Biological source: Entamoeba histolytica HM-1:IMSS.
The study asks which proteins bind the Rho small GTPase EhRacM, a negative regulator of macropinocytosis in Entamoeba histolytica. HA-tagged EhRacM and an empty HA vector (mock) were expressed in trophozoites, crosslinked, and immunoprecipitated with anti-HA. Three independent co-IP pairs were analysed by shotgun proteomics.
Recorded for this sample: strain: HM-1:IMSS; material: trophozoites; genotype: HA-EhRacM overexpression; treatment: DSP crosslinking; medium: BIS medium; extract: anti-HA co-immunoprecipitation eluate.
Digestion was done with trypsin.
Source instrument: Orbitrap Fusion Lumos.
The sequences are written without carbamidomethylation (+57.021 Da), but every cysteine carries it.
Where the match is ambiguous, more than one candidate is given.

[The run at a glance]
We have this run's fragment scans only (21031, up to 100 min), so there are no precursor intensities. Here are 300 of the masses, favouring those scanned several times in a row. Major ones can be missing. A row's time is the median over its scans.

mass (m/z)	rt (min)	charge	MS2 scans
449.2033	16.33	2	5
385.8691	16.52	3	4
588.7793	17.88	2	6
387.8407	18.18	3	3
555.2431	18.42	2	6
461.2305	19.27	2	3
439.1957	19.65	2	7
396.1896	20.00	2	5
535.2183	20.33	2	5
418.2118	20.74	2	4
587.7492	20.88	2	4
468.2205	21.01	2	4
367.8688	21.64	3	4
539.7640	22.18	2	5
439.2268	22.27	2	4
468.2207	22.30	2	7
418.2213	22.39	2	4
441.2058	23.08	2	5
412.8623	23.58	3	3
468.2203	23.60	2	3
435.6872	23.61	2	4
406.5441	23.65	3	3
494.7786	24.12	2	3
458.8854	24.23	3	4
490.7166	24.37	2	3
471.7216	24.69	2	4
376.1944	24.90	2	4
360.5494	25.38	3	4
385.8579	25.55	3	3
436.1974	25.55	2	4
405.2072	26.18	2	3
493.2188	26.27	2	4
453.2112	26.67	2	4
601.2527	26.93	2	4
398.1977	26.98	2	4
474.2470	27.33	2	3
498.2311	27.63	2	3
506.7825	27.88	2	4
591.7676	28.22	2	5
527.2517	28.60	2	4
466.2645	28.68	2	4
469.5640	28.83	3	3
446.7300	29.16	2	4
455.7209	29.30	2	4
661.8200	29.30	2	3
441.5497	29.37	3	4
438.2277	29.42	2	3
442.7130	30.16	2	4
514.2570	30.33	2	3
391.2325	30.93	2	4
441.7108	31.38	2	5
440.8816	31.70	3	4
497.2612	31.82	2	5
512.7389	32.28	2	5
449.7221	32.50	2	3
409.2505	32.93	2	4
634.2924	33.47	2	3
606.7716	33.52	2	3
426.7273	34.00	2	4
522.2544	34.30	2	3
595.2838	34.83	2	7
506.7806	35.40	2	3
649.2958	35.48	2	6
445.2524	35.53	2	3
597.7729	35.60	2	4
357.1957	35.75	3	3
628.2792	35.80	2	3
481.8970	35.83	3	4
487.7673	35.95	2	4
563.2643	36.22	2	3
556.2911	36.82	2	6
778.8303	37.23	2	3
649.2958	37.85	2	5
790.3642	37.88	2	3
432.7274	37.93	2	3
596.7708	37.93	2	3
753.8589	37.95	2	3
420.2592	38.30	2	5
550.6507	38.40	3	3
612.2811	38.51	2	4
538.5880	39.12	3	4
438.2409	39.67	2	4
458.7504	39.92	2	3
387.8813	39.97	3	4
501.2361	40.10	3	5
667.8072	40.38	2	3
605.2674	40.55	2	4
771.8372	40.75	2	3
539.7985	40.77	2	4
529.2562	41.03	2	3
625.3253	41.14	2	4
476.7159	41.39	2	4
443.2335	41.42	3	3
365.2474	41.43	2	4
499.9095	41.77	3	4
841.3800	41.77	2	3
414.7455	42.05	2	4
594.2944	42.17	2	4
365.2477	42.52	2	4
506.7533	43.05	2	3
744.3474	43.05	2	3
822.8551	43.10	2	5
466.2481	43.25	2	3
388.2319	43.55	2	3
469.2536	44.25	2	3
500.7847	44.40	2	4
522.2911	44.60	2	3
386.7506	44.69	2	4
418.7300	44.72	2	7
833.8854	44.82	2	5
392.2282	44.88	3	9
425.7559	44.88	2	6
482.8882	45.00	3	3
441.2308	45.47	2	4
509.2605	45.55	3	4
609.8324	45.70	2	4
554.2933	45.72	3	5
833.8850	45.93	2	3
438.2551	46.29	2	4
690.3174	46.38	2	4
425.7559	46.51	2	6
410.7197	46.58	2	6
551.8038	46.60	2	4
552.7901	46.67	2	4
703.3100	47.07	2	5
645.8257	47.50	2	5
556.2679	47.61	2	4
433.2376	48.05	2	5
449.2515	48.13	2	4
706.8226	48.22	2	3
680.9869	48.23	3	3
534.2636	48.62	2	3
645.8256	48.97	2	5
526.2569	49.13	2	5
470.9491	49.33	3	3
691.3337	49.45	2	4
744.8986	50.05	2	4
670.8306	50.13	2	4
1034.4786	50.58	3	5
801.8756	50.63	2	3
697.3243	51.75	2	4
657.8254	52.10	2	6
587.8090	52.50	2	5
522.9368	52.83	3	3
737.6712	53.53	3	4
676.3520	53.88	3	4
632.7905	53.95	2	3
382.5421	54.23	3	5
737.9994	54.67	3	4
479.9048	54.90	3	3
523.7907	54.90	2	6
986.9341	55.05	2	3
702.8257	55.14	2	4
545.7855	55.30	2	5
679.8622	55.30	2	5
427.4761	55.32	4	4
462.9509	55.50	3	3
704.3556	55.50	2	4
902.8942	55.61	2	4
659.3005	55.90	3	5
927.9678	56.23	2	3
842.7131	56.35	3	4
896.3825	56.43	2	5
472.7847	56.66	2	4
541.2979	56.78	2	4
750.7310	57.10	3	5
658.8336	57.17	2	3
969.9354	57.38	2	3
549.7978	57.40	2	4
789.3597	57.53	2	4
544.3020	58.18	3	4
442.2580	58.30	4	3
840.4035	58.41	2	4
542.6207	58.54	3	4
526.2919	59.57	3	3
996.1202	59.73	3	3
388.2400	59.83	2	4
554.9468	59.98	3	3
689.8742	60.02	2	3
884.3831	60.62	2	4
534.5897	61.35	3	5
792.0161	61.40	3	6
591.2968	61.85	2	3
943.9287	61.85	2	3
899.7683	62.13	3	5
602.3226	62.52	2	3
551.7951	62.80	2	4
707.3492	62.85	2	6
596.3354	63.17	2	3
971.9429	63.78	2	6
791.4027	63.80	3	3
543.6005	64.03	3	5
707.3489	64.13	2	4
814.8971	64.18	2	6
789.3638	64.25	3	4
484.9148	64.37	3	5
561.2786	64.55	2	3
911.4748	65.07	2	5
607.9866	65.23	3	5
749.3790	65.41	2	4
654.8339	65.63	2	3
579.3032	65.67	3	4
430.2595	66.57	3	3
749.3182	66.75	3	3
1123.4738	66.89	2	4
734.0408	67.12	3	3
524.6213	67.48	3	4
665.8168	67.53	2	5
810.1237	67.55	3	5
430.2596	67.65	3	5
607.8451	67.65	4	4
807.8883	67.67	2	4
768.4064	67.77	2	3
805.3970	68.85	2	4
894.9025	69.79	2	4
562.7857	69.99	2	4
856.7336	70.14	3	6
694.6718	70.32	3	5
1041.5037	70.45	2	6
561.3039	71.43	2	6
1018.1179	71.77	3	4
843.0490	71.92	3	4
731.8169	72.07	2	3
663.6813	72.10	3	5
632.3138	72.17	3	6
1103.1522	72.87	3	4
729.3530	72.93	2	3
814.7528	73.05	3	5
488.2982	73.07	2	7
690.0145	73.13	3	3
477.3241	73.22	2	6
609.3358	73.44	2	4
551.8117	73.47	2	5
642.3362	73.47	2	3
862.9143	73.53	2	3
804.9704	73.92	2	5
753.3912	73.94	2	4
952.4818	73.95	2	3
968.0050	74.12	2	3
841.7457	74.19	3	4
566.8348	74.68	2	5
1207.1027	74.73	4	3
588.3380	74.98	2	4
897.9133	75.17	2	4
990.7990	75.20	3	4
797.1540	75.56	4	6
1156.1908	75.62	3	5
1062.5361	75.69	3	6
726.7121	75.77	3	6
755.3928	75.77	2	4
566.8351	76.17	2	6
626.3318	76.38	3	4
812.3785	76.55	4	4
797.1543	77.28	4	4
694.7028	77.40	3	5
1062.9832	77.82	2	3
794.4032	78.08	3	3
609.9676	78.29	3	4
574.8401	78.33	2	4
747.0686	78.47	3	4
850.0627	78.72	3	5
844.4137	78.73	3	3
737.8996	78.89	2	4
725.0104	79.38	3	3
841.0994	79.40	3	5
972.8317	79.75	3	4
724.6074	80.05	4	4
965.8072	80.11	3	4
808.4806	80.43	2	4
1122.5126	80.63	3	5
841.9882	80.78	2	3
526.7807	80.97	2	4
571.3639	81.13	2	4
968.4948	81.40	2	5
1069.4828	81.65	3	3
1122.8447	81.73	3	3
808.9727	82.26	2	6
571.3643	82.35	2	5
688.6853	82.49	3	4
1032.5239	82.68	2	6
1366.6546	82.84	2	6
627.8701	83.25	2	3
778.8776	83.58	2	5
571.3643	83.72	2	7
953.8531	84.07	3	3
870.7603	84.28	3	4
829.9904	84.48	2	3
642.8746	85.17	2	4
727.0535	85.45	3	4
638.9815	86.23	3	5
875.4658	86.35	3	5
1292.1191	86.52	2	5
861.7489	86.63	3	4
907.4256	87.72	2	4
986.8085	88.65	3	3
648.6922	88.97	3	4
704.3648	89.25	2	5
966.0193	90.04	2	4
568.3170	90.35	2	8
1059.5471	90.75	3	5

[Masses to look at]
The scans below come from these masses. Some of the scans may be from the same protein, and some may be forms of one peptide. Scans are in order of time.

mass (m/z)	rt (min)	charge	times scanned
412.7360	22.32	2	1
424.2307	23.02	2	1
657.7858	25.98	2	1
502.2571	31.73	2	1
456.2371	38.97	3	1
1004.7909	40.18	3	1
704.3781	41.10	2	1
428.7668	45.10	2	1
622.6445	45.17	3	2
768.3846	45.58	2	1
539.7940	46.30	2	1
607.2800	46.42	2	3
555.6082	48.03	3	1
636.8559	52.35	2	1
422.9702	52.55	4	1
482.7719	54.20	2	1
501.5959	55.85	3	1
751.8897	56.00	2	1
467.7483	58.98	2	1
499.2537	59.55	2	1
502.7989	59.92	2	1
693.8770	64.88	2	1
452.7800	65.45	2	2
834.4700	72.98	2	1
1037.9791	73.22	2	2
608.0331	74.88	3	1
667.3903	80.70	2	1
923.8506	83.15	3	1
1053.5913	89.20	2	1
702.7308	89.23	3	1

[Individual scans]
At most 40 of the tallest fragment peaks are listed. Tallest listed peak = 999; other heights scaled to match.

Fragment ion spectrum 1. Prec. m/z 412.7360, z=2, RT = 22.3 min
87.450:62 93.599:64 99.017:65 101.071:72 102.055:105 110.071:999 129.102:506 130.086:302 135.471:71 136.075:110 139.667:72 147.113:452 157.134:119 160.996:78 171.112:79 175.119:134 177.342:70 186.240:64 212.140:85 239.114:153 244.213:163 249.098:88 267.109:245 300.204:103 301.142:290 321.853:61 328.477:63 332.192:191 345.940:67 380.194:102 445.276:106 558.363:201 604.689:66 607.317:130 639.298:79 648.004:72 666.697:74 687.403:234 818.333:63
Rank 1: HELIGGAK (prob. 99%)
From: Dynamin-1-like protein, putative (EHI_013180, C4LX84)
Ions assigned: E immonium (102.055) | H immonium (110.071) | y1-H2O (129.102) | y1-NH3 (130.086) | y1 (147.113) | internal-IG (171.112) | a2 (239.114) | b2-H2O (249.098) | b2 (267.109) | y4 (332.192) | b3 (380.194) | y5 (445.276) | y6 (558.363) | b6 (607.317) | y7 (687.403)

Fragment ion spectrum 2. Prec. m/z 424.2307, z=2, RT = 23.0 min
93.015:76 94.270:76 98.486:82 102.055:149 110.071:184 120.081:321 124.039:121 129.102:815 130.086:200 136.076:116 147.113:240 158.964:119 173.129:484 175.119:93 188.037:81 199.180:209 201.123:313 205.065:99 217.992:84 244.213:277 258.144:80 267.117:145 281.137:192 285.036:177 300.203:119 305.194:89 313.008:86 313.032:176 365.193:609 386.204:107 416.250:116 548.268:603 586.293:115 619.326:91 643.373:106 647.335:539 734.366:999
Rank 1: ISVGSQEK (prob. 98%)
From: Dynamin-1-like protein, putative (EHI_013180, C4LX84)
Ions assigned: E immonium (102.055) | y1-H2O (129.102) | y1-NH3 (130.086) | y1 (147.113) | a2 (173.129) | b2 (201.123) | y2-H2O (258.144) | y3-H2O (386.204) | y5 (548.268) | y6 (647.335) | y7 (734.366)

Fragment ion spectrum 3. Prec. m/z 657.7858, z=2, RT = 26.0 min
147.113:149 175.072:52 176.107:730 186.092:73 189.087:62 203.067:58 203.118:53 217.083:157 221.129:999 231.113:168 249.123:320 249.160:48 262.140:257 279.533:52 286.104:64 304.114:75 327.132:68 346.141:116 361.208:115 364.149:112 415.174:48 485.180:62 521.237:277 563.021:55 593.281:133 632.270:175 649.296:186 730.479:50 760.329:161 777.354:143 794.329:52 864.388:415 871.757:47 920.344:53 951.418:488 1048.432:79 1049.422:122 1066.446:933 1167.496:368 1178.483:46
Rank 1: FTDSSQQCVDK (prob. 99%)
From: Dynamin-1-like protein, putative (EHI_013180, C4LX84)
Ions assigned: y1 (147.113) | internal-SS (175.072) | internal-TD-CO (189.087) | internal-DS (203.067) | internal-TD (217.083) | a2 (221.129) | b2-H2O (231.113) | b2 (249.123) | y2 (262.140) | internal-TDS-H2O (286.104) | internal-TDS (304.114) | b3-H2O (346.141) | y3 (361.208) | b3 (364.149) | y4 (521.237) | y5-NH3 (632.270) | y5 (649.296) | y6-NH3 (760.329) | y6 (777.354) | b7 (794.329) | y7 (864.388) | y8 (951.418) | y9-H2O (1048.432) | y9-NH3 (1049.422) | y9 (1066.446) | y10 (1167.496)

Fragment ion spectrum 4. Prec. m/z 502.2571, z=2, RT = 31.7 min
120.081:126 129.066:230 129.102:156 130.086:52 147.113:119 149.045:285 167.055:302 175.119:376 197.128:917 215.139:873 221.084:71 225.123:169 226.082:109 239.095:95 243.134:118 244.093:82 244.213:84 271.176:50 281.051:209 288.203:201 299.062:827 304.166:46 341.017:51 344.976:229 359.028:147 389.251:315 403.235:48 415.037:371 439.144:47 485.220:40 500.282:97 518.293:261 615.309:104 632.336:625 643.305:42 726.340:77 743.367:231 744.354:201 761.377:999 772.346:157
Rank 1: EIENETIR (prob. 99%)
From: Dynamin-1-like protein, putative (EHI_013180, C4LX84)
Ions assigned: y1 (175.119) | a2 (215.139) | b2-H2O (225.123) | internal-EN-H2O (226.082) | b2 (243.134) | internal-EN (244.093) | y2-NH3 (271.176) | y2 (288.203) | y3 (389.251) | y4-H2O (500.282) | y4 (518.293) | y5-NH3 (615.309) | y5 (632.336) | y6-H2O (743.367) | y6-NH3 (744.354) | y6 (761.377)

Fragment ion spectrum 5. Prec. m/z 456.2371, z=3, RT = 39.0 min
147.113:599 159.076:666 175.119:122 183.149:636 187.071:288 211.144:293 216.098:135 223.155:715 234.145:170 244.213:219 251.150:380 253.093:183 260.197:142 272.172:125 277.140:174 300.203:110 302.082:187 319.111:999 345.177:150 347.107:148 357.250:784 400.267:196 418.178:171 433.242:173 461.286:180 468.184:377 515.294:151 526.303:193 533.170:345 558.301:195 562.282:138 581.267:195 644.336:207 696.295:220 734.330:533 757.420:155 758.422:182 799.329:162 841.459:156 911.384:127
Rank 1: SQHDIDTNVPIK (prob. 99%)
From: Dynamin-1-like protein, putative (EHI_013180, C4LX84)
Ions assigned: y1 (147.113) | b2 (216.098) | y2 (260.197) | y3 (357.250) | b4 (468.184) | b5 (581.267) | b6 (696.295) | b8 (911.384)
Probably mixed in: HIPIM[Oxidation]IEDKPR/3 at m/z 455.58, with y1 (175.119) | b2 (251.150) | y2 (272.172) | y3 (400.267) | b4 (461.286) | y4 (515.294) | y5 (644.336) | y6 (757.420)

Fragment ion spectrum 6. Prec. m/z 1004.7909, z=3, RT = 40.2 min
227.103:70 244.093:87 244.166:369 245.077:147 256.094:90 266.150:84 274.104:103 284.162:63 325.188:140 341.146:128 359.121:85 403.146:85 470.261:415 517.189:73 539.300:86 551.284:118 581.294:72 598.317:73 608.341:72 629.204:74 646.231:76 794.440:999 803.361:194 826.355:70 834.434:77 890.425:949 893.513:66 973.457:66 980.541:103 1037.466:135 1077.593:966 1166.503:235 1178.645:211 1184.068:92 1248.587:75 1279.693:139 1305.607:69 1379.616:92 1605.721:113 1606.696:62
Rank 1: ASDENEDEDNETQKQTTPSVPVQPEPK (prob. 99%)
From: Dynamin-1-like protein, putative (EHI_013180, C4LX84)
Ions assigned: internal-PE (227.103) | internal-EN (244.093) | y2 (244.166) | internal-DE (245.077) | b3-H2O (256.094) | internal-PSV-H2O (266.150) | b3 (274.104) | internal-PSV (284.162) | internal-PVQ (325.188) | internal-DEN (359.121) | b4 (403.146) | y4 (470.261) | b5 (517.189) | y10 2+ (539.300) | internal-PVQPE (551.284) | y5-NH3 (581.294) | y5 (598.317) | internal-PSVPVQ (608.341) | b6-NH3 (629.204) | b6 (646.231) | y7 (794.440) | y8 (893.513) | y9 (980.541) | y10 (1077.593) | y11 (1178.645) | y21 2+ (1184.068) | y22 2+ (1248.587) | y12 (1279.693) | y23 2+ (1305.607)
Probably mixed in: ETSSPENVEM[Oxidation]PPEEQYK/2 at m/z 1005.44, with y7 (890.425) | y8 (1037.466) | y9 (1166.503) | y11 (1379.616)

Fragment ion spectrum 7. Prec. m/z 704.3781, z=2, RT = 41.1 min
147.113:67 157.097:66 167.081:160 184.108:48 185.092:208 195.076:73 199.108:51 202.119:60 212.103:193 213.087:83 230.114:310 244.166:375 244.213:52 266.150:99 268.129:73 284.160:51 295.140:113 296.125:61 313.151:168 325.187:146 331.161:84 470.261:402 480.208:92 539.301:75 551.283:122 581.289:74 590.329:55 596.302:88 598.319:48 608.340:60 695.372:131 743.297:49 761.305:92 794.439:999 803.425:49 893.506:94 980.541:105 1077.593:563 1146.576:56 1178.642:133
Against scan 6, this peptide measures about 1604.61 Da lighter. Shared peaks include that scan's y4, y5, y7, y8, y9, y10, y10 2+ and y11.
Rank 1: QTTPSVPVQPEPK (prob. 99%)
From: Dynamin-1-like protein, putative (EHI_013180, C4LX84)
Ions assigned: y1 (147.113) | internal-PS-CO (157.097) | internal-PS-H2O (167.081) | internal-PS (185.092) | internal-TP (199.108) | a2 (202.119) | b2-H2O (212.103) | b2-NH3 (213.087) | b2 (230.114) | y2 (244.166) | internal-PSV-H2O (266.150) | internal-PSV (284.160) | b3-H2O (313.151) | internal-PVQ (325.187) | b3 (331.161) | y4 (470.261) | y10 2+ (539.301) | internal-PVQPE (551.283) | y5-NH3 (581.289) | b6-H2O (596.302) | y5 (598.319) | internal-PSVPVQ (608.340) | precursor-H2O 2+ (695.372) | y7 (794.439) | y8 (893.506) | y9 (980.541) | y10 (1077.593) | b11-H2O (1146.576) | y11 (1178.642)

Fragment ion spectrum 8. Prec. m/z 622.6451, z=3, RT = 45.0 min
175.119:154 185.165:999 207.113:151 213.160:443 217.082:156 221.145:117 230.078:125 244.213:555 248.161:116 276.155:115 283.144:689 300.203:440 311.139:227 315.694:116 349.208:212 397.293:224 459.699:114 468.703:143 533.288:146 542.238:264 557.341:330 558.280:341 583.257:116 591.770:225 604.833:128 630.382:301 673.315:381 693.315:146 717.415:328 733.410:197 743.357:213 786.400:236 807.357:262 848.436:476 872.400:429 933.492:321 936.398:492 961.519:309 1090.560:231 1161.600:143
Rank 1: SDKINDLM[Oxidation]SESPAITTK (prob. 99%)
From: Dynamin-1-like protein, putative (EHI_013180, C4LX84)
Ions assigned: y2 (248.161) | y6 2+ (315.694) | y3 (349.208) | y6 (630.382) | b6 (673.315) | y7 (717.415) | b7 (786.400) | y9 (933.492)

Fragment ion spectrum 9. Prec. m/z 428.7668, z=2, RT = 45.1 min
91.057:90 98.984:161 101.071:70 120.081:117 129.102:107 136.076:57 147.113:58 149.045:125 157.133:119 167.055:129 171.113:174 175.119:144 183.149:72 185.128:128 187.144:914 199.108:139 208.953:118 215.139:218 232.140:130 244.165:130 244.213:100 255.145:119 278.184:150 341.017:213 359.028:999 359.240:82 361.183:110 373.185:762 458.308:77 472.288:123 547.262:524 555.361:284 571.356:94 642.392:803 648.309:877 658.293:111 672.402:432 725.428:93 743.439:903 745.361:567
Rank 1: TISPVAIR (prob. 95%)
From: Dynamin-1-like protein, putative (EHI_013180, C4LX84)
Ions assigned: y1 (175.119) | a2 (187.144) | b2 (215.139) | y5 2+ (278.184) | y3 (359.240) | y4 (458.308) | y5 (555.361) | y6 (642.392)
Probably mixed in: IPTWEGR/2 at m/z 429.73, with y2 (232.140) | y3 (361.183) | y4 (547.262) | y5 (648.309) | y6 (745.361)

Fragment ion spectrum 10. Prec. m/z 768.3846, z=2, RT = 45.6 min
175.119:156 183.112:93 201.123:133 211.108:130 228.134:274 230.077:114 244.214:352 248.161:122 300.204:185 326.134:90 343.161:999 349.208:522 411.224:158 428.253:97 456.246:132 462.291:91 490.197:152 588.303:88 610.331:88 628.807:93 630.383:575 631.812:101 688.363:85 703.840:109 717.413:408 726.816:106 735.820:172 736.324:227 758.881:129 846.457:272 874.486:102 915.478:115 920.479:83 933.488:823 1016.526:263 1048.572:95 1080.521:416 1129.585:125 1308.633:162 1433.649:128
Compared with scan 8, this peptide measures about 330.16 Da lighter. Shared peaks include that scan's y2, y3, y6, y7 and y9. Shifted by that mass: scan 8's b6 to 343.161 (b3 here), b7 to 456.246 (b4 here).
Rank 1: INDLM[Oxidation]SESPAITTK (prob. 99%)
From: Dynamin-1-like protein, putative (EHI_013180, C4LX84)
Ions assigned: b2-NH3 (211.108) | b2 (228.134) | internal-ND (230.077) | y2 (248.161) | b3-NH3 (326.134) | b3 (343.161) | y3 (349.208) | a4 (428.253) | b4 (456.246) | y4 (462.291) | internal-NDLM[Oxidation] (490.197) | y11-H2O 2+ (588.303) | y6 (630.383) | y7 (717.413) | y8 (846.457) | y9-H2O (915.478) | y9 (933.488) | y10-CH4SO (1016.526) | y10 (1080.521) | y12 (1308.633)

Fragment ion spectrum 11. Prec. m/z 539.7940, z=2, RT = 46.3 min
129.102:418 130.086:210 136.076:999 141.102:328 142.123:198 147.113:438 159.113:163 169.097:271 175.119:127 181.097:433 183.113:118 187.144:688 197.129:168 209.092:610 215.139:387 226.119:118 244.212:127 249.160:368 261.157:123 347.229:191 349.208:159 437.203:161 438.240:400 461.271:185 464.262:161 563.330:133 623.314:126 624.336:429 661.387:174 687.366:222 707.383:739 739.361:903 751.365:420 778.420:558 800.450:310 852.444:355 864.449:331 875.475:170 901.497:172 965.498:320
Rank 1: ITITEM[Oxidation]LNK (prob. 99%)
From: Dynamin-1-like protein, putative (EHI_013180, C4LX84)
Ions assigned: y1-H2O (129.102) | y1-NH3 (130.086) | y1 (147.113) | a2 (187.144) | b2-H2O (197.129) | b2 (215.139) | y2 (261.157) | y6-CH4SO (687.366) | y6 (751.365) | y7-CH4SO (800.450) | y7 (864.449) | y8-CH4SO (901.497) | y8 (965.498)

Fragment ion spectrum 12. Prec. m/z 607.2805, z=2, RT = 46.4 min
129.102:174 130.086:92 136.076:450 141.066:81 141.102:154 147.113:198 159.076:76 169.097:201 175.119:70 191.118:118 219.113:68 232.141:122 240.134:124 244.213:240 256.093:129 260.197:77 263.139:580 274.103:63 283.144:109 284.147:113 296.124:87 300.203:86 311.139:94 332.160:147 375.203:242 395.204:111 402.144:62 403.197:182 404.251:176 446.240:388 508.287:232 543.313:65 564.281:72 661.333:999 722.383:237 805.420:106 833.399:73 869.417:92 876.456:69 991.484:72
Rank 1: GTDAM[Oxidation]DVLYGR (prob. 99%)
From: Dynamin-1-like protein, putative (EHI_013180, C4LX84)
Ions assigned: Y immonium (136.076) | b2-H2O (141.066) | b2 (159.076) | y1 (175.119) | y2 (232.141) | b3-H2O (256.093) | b3 (274.103) | y3 (395.204) | y4 (508.287) | y6 (722.383) | y7-CH4SO (805.420) | y7 (869.417) | y8-CH4SO (876.456) | y9-CH4SO (991.484)

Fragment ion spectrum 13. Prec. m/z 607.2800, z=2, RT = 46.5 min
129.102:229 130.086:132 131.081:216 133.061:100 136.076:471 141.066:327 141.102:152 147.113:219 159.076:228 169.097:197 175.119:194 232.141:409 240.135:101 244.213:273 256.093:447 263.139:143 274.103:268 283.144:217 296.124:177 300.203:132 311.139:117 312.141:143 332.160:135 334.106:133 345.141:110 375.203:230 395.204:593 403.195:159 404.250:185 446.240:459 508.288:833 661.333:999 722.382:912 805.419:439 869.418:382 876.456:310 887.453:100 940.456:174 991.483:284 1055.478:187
The same precursor as scan 12 and at about the same time. Recurring here: that scan's b2, b3, y1, y2, y3, y4, y6 and y7.
Rank 1: GTDAM[Oxidation]DVLYGR (prob. 99%)
From: Dynamin-1-like protein, putative (EHI_013180, C4LX84)
Ions assigned: a2 (131.081) | Y immonium (136.076) | b2-H2O (141.066) | b2 (159.076) | y1 (175.119) | y2 (232.141) | b3-H2O (256.093) | b3 (274.103) | internal-DAM[Oxidation] (334.106) | b4 (345.141) | y3 (395.204) | y4 (508.288) | y6 (722.382) | y7-CH4SO (805.419) | y7 (869.418) | y8-CH4SO (876.456) | y8 (940.456) | y9-CH4SO (991.483) | y9 (1055.478)

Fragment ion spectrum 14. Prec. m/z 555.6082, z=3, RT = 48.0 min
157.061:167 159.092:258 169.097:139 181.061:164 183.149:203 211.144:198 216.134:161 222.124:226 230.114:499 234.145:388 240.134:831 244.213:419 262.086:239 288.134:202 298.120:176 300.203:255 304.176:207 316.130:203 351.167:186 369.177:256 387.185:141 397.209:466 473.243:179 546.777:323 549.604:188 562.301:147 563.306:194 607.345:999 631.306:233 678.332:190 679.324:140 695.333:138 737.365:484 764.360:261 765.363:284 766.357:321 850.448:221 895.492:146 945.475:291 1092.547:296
Rank 1: EKEWFSNHPIYSK (prob. 99%)
From: Dynamin-1-like protein, putative (EHI_013180, C4LX84)
Ions assigned: W immonium (159.092) | internal-PI-CO (183.149) | internal-PI (211.144) | y2-H2O (216.134) | y2 (234.145) | b2-H2O (240.134) | internal-EW-CO (288.134) | internal-EW-H2O (298.120) | y5 2+ (304.176) | internal-EW (316.130) | b3-H2O (369.177) | b3 (387.185) | y3 (397.209) | y8 2+ (473.243) | y9 2+ (546.777) | precursor-H2O 3+ (549.604) | y5 (607.345) | y10-NH3 2+ (631.306) | y11-H2O 2+ (695.333) | y8 (945.475) | y9 (1092.547)

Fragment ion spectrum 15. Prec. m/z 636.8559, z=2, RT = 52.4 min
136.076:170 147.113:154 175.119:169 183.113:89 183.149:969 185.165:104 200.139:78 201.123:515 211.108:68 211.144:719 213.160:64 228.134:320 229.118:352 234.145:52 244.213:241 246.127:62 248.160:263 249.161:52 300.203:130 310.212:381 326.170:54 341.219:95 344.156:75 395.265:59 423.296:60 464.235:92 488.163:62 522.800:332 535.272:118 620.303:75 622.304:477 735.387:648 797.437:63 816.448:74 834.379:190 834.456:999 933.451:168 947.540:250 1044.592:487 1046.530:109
Rank 1: VEPIVISATDTK (prob. 99%)
From: Dynamin-1-like protein, putative (EHI_013180, C4LX84)
Ions assigned: y1 (147.113) | internal-PI-CO (183.149) | internal-IV-CO (185.165) | a2 (201.123) | b2-H2O (211.108) | internal-PI (211.144) | internal-IV (213.160) | b2 (229.118) | y2 (248.160) | internal-PIV (310.212) | b3 (326.170) | internal-PIVI (423.296) | y4 (464.235) | y10 2+ (522.800) | y5 (535.272) | y6 (622.304) | y7 (735.387) | y8-H2O (816.448) | y8 (834.456) | y9 (947.540) | y10 (1044.592)

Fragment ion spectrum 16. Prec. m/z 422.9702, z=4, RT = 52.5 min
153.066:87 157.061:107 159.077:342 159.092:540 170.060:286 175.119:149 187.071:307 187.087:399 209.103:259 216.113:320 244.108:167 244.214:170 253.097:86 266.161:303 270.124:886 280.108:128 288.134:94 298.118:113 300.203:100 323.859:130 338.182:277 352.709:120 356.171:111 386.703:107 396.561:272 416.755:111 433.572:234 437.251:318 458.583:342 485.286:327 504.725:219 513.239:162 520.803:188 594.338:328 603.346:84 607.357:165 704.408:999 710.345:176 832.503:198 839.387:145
Rank 1: EWGEFAHKPGIVYR (prob. 99%)
From: Dynamin-1-like protein, putative (EHI_013180, C4LX84)
Ions assigned: internal-GE-CO (159.077) | W immonium (159.092) | y1 (175.119) | internal-GE (187.071) | internal-AH (209.103) | internal-WG-CO (216.113) | internal-WG (244.108) | internal-HK (266.161) | a2 (288.134) | b2-H2O (298.118) | y8 3+ (323.859) | y2 (338.182) | y6 2+ (352.709) | internal-FAH (356.171) | y10 3+ (396.561) | y7 2+ (416.755) | y3 (437.251) | y12 3+ (458.583) | y8 2+ (485.286) | y9 2+ (520.803) | y10 2+ (594.338) | y5 (607.357) | y6 (704.408) | y7 (832.503)

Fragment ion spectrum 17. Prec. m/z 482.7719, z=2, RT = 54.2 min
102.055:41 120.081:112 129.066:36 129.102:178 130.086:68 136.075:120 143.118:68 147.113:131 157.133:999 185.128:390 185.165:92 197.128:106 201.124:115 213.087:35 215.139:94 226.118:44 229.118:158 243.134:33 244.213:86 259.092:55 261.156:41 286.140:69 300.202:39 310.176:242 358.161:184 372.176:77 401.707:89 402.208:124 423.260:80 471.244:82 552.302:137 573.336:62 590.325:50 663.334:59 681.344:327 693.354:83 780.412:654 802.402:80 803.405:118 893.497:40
Rank 1: ALVEELYK (prob. 99%)
From: Dynamin-1-like protein, putative (EHI_013180, C4LX84)
Ions assigned: E immonium (102.055) | y1-H2O (129.102) | y1-NH3 (130.086) | Y immonium (136.075) | y1 (147.113) | a2 (157.133) | b2 (185.128) | internal-VE-CO (201.124) | internal-VE (229.118) | internal-EE (259.092) | y2 (310.176) | internal-EEL (372.176) | y3 (423.260) | y4 (552.302) | y5-H2O (663.334) | y5 (681.344) | y6 (780.412) | y7 (893.497)
Probably mixed in: EIDLGIPDTEGRK/3 at m/z 481.59, with b2 (243.134) | b3 (358.161) | b4 (471.244) | y5 (590.325) | y7 (802.402)

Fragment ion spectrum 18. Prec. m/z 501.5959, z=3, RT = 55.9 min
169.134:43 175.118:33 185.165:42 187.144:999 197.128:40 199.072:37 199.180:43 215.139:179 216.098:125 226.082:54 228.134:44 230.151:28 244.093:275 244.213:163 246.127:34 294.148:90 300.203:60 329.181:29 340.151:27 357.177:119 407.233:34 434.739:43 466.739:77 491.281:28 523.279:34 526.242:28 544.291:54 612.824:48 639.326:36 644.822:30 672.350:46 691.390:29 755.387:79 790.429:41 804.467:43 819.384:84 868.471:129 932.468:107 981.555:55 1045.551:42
Rank 1: TLNEILM[Oxidation]QHIM[Oxidation]K (prob. 99%)
From: Dynamin-1-like protein, putative (EHI_013180, C4LX84)
Ions assigned: a2 (187.144) | b2-H2O (197.128) | b2 (215.139) | internal-NE-CO (216.098) | internal-NE-H2O (226.082) | internal-LN (228.134) | y2-CH4SO (230.151) | internal-NE (244.093) | y2 (294.148) | b3 (329.181) | internal-LNE (357.177) | y3 (407.233) | y7-CH4SO 2+ (434.739) | y7 2+ (466.739) | y8-CH4SO 2+ (491.281) | y8 2+ (523.279) | internal-LM[Oxidation]QH (526.242) | y4 (544.291) | y10-CH4SO 2+ (612.824) | y10 2+ (644.822) | y5 (672.350) | y6-CH4SO (755.387) | y6 (819.384) | y7-CH4SO (868.471) | y7 (932.468) | y8-CH4SO (981.555) | y8 (1045.551)

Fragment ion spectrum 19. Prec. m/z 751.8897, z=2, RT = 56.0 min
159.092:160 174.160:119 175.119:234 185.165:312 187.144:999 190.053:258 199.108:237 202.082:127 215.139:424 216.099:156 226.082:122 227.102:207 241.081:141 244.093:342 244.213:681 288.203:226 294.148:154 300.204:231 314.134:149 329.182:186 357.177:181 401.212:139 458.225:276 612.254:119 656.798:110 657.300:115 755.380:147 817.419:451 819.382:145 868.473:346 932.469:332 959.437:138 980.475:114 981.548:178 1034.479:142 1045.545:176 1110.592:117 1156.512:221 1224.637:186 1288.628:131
Same neutral mass as scan 18, in a different charge state and at about the same time. Recurring here: scan 18's b2, b3, y2, y6, y7 and y8.
Rank 1: TLNEILM[Oxidation]QHIM[Oxidation]K (prob. 99%)
From: Dynamin-1-like protein, putative (EHI_013180, C4LX84)
Ions assigned: a2 (187.144) | b2 (215.139) | y2 (294.148) | b3 (329.182) | internal-LNE (357.177) | b4 (458.225) | y6 (819.382) | y7-CH4SO (868.473) | y7 (932.469) | y8-CH4SO (981.548) | y8 (1045.545) | y9-CH4SO (1110.592) | y10-CH4SO (1224.637) | y10 (1288.628)

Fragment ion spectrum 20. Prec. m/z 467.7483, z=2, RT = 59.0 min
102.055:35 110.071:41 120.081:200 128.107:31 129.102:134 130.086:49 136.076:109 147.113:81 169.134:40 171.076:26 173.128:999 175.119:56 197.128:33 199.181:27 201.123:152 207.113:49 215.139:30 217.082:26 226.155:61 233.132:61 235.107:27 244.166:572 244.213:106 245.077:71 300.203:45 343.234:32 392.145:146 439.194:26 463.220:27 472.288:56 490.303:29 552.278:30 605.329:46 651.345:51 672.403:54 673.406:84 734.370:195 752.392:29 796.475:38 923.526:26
Rank 1: SIEDFVPK (prob. 99%)
From: Dynamin-1-like protein, putative (EHI_013180, C4LX84)
Ions assigned: E immonium (102.055) | F immonium (120.081) | y1-H2O (129.102) | y1-NH3 (130.086) | y1 (147.113) | internal-VP-CO (169.134) | a2 (173.128) | internal-VP (197.128) | b2 (201.123) | internal-ED-CO (217.082) | y2-H2O (226.155) | y2 (244.166) | internal-ED (245.077) | y3 (343.234) | internal-EDF (392.145) | y4-H2O (472.288) | y4 (490.303) | y5 (605.329) | y6 (734.370)

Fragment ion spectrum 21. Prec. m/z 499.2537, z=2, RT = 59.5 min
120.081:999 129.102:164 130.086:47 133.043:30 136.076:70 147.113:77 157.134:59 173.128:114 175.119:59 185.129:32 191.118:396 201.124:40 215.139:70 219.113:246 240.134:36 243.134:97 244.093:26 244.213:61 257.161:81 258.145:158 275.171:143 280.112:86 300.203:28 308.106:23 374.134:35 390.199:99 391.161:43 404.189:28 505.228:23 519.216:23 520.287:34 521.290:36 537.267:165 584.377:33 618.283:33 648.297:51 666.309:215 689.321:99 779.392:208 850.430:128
Rank 1: FAIEFDQK (prob. 99%)
From: Dynamin-1-like protein, putative (EHI_013180, C4LX84)
Ions assigned: F immonium (120.081) | y1-H2O (129.102) | y1-NH3 (130.086) | y1 (147.113) | internal-AI-CO (157.134) | internal-AI (185.129) | a2 (191.118) | internal-IE-CO (215.139) | b2 (219.113) | internal-IE (243.134) | internal-DQ (244.093) | y2-H2O (257.161) | y2-NH3 (258.145) | y2 (275.171) | y3 (390.199) | internal-FDQ (391.161) | internal-IEFD (505.228) | y4 (537.267) | y5-H2O (648.297) | y5 (666.309) | y6 (779.392) | y7 (850.430)

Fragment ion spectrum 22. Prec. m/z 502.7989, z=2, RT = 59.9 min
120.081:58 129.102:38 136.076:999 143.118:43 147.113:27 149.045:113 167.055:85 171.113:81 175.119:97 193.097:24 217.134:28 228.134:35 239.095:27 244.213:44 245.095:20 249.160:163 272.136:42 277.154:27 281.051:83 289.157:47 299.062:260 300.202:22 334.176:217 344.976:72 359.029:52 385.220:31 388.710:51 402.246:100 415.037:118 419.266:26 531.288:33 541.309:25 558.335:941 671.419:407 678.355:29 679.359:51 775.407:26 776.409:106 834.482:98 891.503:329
Rank 1: LGYIGVLNR (prob. 99%)
From: Dynamin-1-like protein, putative (EHI_013180, C4LX84)
Ions assigned: Y immonium (136.076) | a2 (143.118) | b2 (171.113) | y1 (175.119) | internal-YI-CO (249.160) | y2-NH3 (272.136) | internal-YI (277.154) | b3 (334.176) | y3-NH3 (385.220) | y3 (402.246) | y5-NH3 (541.309) | y5 (558.335) | y6 (671.419) | y7 (834.482) | y8 (891.503)
Probably mixed in: AGVPFLNER/2 at m/z 501.77, with b3 (228.134) | y4 (531.288) | y5 (678.355) | y6 (775.407)

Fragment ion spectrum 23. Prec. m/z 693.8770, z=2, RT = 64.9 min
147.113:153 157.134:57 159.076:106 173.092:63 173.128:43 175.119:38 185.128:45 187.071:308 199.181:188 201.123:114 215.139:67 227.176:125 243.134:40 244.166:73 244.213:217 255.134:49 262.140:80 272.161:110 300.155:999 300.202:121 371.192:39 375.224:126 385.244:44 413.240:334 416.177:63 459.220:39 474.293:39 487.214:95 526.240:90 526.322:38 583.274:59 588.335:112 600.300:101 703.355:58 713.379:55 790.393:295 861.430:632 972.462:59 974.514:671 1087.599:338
Rank 1: DAIIIASDNVLDK (prob. 99%)
From: Dynamin-1-like protein, putative (EHI_013180, C4LX84)
Ions assigned: y1 (147.113) | internal-AI-CO (157.134) | a2 (159.076) | internal-AI (185.128) | b2 (187.071) | internal-II-CO (199.181) | internal-II (227.176) | y2 (262.140) | a3 (272.161) | b3 (300.155) | y3 (375.224) | a4 (385.244) | b4 (413.240) | internal-SDNV (416.177) | y4 (474.293) | b5 (526.322) | y5 (588.335) | y6 (703.355) | y7 (790.393) | y8 (861.430) | y9 (974.514) | y10 (1087.599)

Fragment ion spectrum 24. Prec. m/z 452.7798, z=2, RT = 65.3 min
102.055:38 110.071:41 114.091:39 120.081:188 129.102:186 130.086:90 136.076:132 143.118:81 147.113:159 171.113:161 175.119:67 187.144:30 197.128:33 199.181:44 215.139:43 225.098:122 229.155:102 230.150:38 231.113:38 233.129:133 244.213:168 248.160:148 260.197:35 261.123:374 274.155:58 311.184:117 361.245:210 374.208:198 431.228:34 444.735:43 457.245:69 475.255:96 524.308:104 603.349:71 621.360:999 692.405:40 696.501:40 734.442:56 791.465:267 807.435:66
Rank 1: LGIPYLTK (prob. 99%)
From: Dynamin-1-like protein, putative (EHI_013180, C4LX84)
Ions assigned: y1-H2O (129.102) | y1-NH3 (130.086) | Y immonium (136.076) | a2 (143.118) | y1 (147.113) | b2 (171.113) | internal-LT-CO (187.144) | internal-LT-H2O (197.128) | internal-LT (215.139) | y2-H2O (230.150) | internal-PY-CO (233.129) | y2 (248.160) | internal-PY (261.123) | y5 2+ (311.184) | y3 (361.245) | internal-IPY (374.208) | internal-GIPY (431.228) | internal-PYLT (475.255) | y4 (524.308) | y5-H2O (603.349) | y5 (621.360) | y6 (734.442) | y7 (791.465)

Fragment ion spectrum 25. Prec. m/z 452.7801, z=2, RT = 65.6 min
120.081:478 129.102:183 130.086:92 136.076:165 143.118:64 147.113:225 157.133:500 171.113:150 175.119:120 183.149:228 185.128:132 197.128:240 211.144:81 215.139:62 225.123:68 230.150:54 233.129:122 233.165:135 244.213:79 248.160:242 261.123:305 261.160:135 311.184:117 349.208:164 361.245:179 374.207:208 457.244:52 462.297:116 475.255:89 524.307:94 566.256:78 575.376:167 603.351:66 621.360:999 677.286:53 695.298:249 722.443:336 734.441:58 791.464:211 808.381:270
The same precursor as scan 24 and at about the same time. The peaks in common include that scan's y1, y2, y3, y4, y5, y5 2+, y6 and y7.
Rank 1: LGIPYLTK (prob. 99%)
From: Dynamin-1-like protein, putative (EHI_013180, C4LX84)
Ions assigned: y1-H2O (129.102) | y1-NH3 (130.086) | Y immonium (136.076) | a2 (143.118) | y1 (147.113) | b2 (171.113) | y2-H2O (230.150) | y2 (248.160) | y5 2+ (311.184) | y3 (361.245) | internal-IPY (374.207) | internal-PYLT (475.255) | y4 (524.307) | y5-H2O (603.351) | y5 (621.360) | y6 (734.441) | y7 (791.464)

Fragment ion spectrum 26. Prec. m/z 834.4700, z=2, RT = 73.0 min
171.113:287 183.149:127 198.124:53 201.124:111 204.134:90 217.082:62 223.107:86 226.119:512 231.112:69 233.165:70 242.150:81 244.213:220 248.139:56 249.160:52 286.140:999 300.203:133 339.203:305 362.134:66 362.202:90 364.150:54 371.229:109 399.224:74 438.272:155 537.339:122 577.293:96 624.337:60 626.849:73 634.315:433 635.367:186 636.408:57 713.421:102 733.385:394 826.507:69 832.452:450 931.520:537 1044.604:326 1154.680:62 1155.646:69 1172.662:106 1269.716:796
Rank 1: GIDLPQIVVVGSQSAGK (prob. 99%)
From: Dynamin-1-like protein, putative (EHI_013180, C4LX84)
Ions assigned: b2 (171.113) | internal-PQ-CO (198.124) | y2 (204.134) | internal-PQ (226.119) | internal-QI (242.150) | b3 (286.140) | internal-LPQ (339.203) | y4 (362.202) | a4 (371.229) | b4 (399.224) | internal-PQIV (438.272) | internal-PQIVV (537.339) | y6 (577.293) | b6 (624.337) | y13-NH3 2+ (626.849) | y7 (634.315) | y13 2+ (635.367) | internal-PQIVVV (636.408) | y8 (733.385) | y9 (832.452) | y10 (931.520) | y11 (1044.604) | y12-NH3 (1155.646) | y12 (1172.662) | y13 (1269.716)

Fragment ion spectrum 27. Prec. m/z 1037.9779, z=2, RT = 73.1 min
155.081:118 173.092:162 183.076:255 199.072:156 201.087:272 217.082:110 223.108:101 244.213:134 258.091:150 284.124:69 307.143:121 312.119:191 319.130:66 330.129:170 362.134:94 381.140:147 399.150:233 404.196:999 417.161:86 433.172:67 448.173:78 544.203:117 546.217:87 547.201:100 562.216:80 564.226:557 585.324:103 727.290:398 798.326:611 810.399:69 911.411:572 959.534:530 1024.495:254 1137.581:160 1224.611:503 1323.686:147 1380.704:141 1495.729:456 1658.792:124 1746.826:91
Rank 1: EAESYNGVSLIIAYCPCK via the M+1 peak (prob. 90%)
From: pyruvate dehydrogenase (NADP(+)) (EHI_051060, C4LTX6)
Ions assigned: a2 (173.092) | b2-H2O (183.076) | internal-ES-H2O (199.072) | b2 (201.087) | internal-ES (217.082) | internal-CP (258.091) | y2 (307.143) | b3-H2O (312.119) | b3 (330.129) | b4-H2O (399.150) | y3 (404.196) | b4 (417.161) | y4-H2O (546.217) | y4-NH3 (547.201) | b5-H2O (562.216) | y4 (564.226) | y5 (727.290) | y6 (798.326) | y7 (911.411) | y8 (1024.495) | y9 (1137.581) | y10 (1224.611) | y11 (1323.686) | y12 (1380.704)

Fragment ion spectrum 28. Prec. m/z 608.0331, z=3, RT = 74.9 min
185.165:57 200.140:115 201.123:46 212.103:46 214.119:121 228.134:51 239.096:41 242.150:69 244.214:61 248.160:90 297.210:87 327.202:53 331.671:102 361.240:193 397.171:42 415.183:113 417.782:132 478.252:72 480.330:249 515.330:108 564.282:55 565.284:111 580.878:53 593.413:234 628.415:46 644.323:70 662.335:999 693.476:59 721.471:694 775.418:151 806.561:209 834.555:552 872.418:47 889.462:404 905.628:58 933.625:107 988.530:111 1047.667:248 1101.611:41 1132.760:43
Rank 1: RPLILQLVNLPSTETK (prob. 99%)
From: Dynamin-1-like protein, putative (EHI_013180, C4LX84)
Ions assigned: internal-NL-CO (200.140) | internal-VN (214.119) | internal-NL (228.134) | internal-LQ (242.150) | y2 (248.160) | b5 2+ (297.210) | internal-LVN (327.202) | y6 2+ (331.671) | b6 2+ (361.240) | internal-PSTE (415.183) | b7 2+ (417.782) | y4 (478.252) | b4 (480.330) | b9-H2O 2+ (515.330) | y5 (565.284) | b10 2+ (580.878) | b5 (593.413) | y6-H2O (644.323) | y6 (662.335) | a6 (693.476) | b6 (721.471) | y7 (775.418) | a7 (806.561) | b7 (834.555) | y8 (889.462) | a8 (905.628) | b8 (933.625) | y9 (988.530) | b9 (1047.667) | y10 (1101.611)

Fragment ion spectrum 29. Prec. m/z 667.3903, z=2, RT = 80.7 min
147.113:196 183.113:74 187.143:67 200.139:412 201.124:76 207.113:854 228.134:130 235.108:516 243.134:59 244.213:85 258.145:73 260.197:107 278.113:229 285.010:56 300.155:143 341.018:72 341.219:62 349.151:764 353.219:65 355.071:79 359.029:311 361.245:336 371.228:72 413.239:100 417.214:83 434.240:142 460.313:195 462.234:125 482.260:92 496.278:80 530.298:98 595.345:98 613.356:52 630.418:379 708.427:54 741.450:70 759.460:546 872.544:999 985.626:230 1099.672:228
Rank 1: AYNILEGIVTIK (prob. 99%)
From: Dynamin-1-like protein, putative (EHI_013180, C4LX84)
Ions assigned: y1 (147.113) | internal-VT-H2O (183.113) | internal-NI-CO (200.139) | internal-VT (201.124) | a2 (207.113) | internal-NI (228.134) | b2 (235.108) | internal-LE (243.134) | y2 (260.197) | internal-YN (278.113) | internal-LEG (300.155) | internal-NIL (341.219) | b3 (349.151) | y3 (361.245) | y7-H2O 2+ (371.228) | internal-ILEG (413.239) | a4 (434.240) | y4 (460.313) | b4 (462.234) | y6 (630.418) | y7-H2O (741.450) | y7 (759.460) | y8 (872.544) | y9 (985.626) | y10 (1099.672)

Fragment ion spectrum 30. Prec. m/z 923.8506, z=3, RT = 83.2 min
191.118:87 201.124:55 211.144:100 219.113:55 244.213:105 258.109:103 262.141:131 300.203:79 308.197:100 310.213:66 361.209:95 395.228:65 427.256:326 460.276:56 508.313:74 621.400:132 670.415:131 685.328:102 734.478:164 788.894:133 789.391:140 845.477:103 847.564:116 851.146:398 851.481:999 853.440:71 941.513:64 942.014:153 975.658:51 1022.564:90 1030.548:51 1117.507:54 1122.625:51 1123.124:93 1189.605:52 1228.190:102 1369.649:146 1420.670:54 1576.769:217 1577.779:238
Rank 1: FAPPLSIIIIKPGTYEETEPIVVDK (prob. 90%)
From: Right handed beta helix domain-containing protein (EHI_153290, C4LSC0)
Ions assigned: a2 (191.118) | b2 (219.113) | y2 (262.141) | y3 (361.209) | y4 (460.276) | y6 (670.415) | y14 2+ (788.894) | y14 2+ 13C (789.391) | y23 3+ (851.146) | y23 3+ 13C (851.481) | y18 2+ (1022.564) | y20 2+ (1122.625) | y20 2+ 13C (1123.124) | y14 (1576.769) | y14 13C (1577.779)

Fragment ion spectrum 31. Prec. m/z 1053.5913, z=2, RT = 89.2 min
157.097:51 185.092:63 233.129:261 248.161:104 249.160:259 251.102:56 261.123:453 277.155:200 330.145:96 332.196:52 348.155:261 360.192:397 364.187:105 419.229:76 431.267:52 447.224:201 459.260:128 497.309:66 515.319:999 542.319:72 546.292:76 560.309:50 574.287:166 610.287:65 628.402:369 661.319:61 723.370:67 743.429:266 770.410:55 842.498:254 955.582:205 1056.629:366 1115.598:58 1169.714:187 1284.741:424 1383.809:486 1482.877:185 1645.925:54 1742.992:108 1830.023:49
Rank 1: IYSPYVVDLTLVDLPGLTK (prob. 99%)
From: Dynamin-1-like protein, putative (EHI_013180, C4LX84)
Ions assigned: internal-SP-CO (157.097) | internal-SP (185.092) | internal-PY-CO (233.129) | y2 (248.161) | a2 (249.160) | internal-YS (251.102) | internal-PY (261.123) | b2 (277.155) | internal-YSP-H2O (330.145) | internal-YSP (348.155) | internal-PYV (360.192) | b3 (364.187) | internal-SPYV (447.224) | internal-PYVV (459.260) | y5-H2O (497.309) | y5 (515.319) | internal-PYVVD (574.287) | y6 (628.402) | b6 (723.370) | y7 (743.429) | y8 (842.498) | y9 (955.582) | y10 (1056.629) | y11 (1169.714) | y12 (1284.741) | y13 (1383.809) | y14 (1482.877) | y16 (1742.992) | y17 (1830.023)

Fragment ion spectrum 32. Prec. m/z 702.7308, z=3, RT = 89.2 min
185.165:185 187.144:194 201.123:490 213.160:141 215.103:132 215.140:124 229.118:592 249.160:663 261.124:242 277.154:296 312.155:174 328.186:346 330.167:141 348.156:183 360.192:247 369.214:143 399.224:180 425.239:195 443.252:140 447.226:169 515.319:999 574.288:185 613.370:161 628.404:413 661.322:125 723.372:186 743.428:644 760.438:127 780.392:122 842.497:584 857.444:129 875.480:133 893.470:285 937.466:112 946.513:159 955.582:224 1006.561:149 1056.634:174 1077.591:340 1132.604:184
Same neutral mass as scan 31, in a different charge state and at about the same time. The peaks in common include scan 31's b2, b6, y5, y6, y7, y8, y9 and y10.
Rank 1: IYSPYVVDLTLVDLPGLTK (prob. 99%)
From: Dynamin-1-like protein, putative (EHI_013180, C4LX84)
Ions assigned: internal-LV-CO (185.165) | internal-LT-CO (187.144) | y4-NH3 2+ (201.123) | internal-LV (213.160) | internal-VD (215.103) | internal-LT (215.140) | internal-DL (229.118) | a2 (249.160) | internal-PY (261.124) | b2 (277.154) | internal-DLT-H2O (312.155) | internal-VDL (328.186) | internal-DLT (330.167) | internal-YSP (348.156) | internal-PYV (360.192) | internal-PGLT (369.214) | internal-VDLP (425.239) | internal-DLTL (443.252) | internal-SPYV (447.226) | y5 (515.319) | internal-PYVVD (574.288) | y6 (628.404) | b6 (723.372) | y7 (743.428) | y8 (842.497) | b8 (937.466) | y9 (955.582) | y10 (1056.634)

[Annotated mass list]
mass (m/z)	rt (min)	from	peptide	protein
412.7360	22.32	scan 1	HELIGGAK	Dynamin-1-like protein, putative (C4LX84)
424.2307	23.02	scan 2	ISVGSQEK	Dynamin-1-like protein, putative (C4LX84)
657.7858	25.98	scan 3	FTDSSQQCVDK	Dynamin-1-like protein, putative (C4LX84)
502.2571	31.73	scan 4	EIENETIR	Dynamin-1-like protein, putative (C4LX84)
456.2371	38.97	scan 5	SQHDIDTNVPIK	Dynamin-1-like protein, putative (C4LX84)
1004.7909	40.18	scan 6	ASDENEDEDNETQKQTTPSVPVQPEPK	Dynamin-1-like protein, putative (C4LX84)
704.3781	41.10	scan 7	QTTPSVPVQPEPK	Dynamin-1-like protein, putative (C4LX84)
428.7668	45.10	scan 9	TISPVAIR	Dynamin-1-like protein, putative (C4LX84)
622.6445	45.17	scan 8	SDKINDLM[Oxidation]SESPAITTK	Dynamin-1-like protein, putative (C4LX84)
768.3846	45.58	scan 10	INDLM[Oxidation]SESPAITTK	Dynamin-1-like protein, putative (C4LX84)
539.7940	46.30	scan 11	ITITEM[Oxidation]LNK	Dynamin-1-like protein, putative (C4LX84)
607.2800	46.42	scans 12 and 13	GTDAM[Oxidation]DVLYGR	Dynamin-1-like protein, putative (C4LX84)
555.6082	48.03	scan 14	EKEWFSNHPIYSK	Dynamin-1-like protein, putative (C4LX84)
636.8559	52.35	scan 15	VEPIVISATDTK	Dynamin-1-like protein, putative (C4LX84)
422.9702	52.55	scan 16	EWGEFAHKPGIVYR	Dynamin-1-like protein, putative (C4LX84)
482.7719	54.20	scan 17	ALVEELYK	Dynamin-1-like protein, putative (C4LX84)
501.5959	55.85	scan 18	TLNEILM[Oxidation]QHIM[Oxidation]K	Dynamin-1-like protein, putative (C4LX84)
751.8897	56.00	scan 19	TLNEILM[Oxidation]QHIM[Oxidation]K	Dynamin-1-like protein, putative (C4LX84)
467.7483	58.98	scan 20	SIEDFVPK	Dynamin-1-like protein, putative (C4LX84)
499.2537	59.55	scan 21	FAIEFDQK	Dynamin-1-like protein, putative (C4LX84)
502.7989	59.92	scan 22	LGYIGVLNR	Dynamin-1-like protein, putative (C4LX84)
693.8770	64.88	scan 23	DAIIIASDNVLDK	Dynamin-1-like protein, putative (C4LX84)
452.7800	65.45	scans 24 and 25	LGIPYLTK	Dynamin-1-like protein, putative (C4LX84)
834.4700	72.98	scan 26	GIDLPQIVVVGSQSAGK	Dynamin-1-like protein, putative (C4LX84)
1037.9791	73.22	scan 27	EAESYNGVSLIIAYCPCK via the M+1 peak	pyruvate dehydrogenase (NADP(+)) (C4LTX6)
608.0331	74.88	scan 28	RPLILQLVNLPSTETK	Dynamin-1-like protein, putative (C4LX84)
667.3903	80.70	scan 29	AYNILEGIVTIK	Dynamin-1-like protein, putative (C4LX84)
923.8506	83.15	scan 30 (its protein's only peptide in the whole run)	FAPPLSIIIIKPGTYEETEPIVVDK	Right handed beta helix domain-containing protein (C4LSC0) (rests on one peptide)
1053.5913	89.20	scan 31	IYSPYVVDLTLVDLPGLTK	Dynamin-1-like protein, putative (C4LX84)
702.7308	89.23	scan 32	IYSPYVVDLTLVDLPGLTK	Dynamin-1-like protein, putative (C4LX84)

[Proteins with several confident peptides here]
- Scans 1, 2, 3, 4, 5, 6, 7, 8, 9, 10, 11, 12, 13, 14, 15, 16, 17, 18, 19, 20, 21, 22, 23, 24, 25, 26, 28, 29, 31 and 32: 26 peptides of Dynamin-1-like protein, putative (EHI_013180, C4LX84). These scans cover residues 22-38, 61-90, 98-105, 112-119, 122-148, 211-221, 227-247, 253-265, 270-289, 296-304, 312-319, 348-355, 414-424, 449-461, 547-585, 607-614, 631-655 and 669-680 of its 682 residues.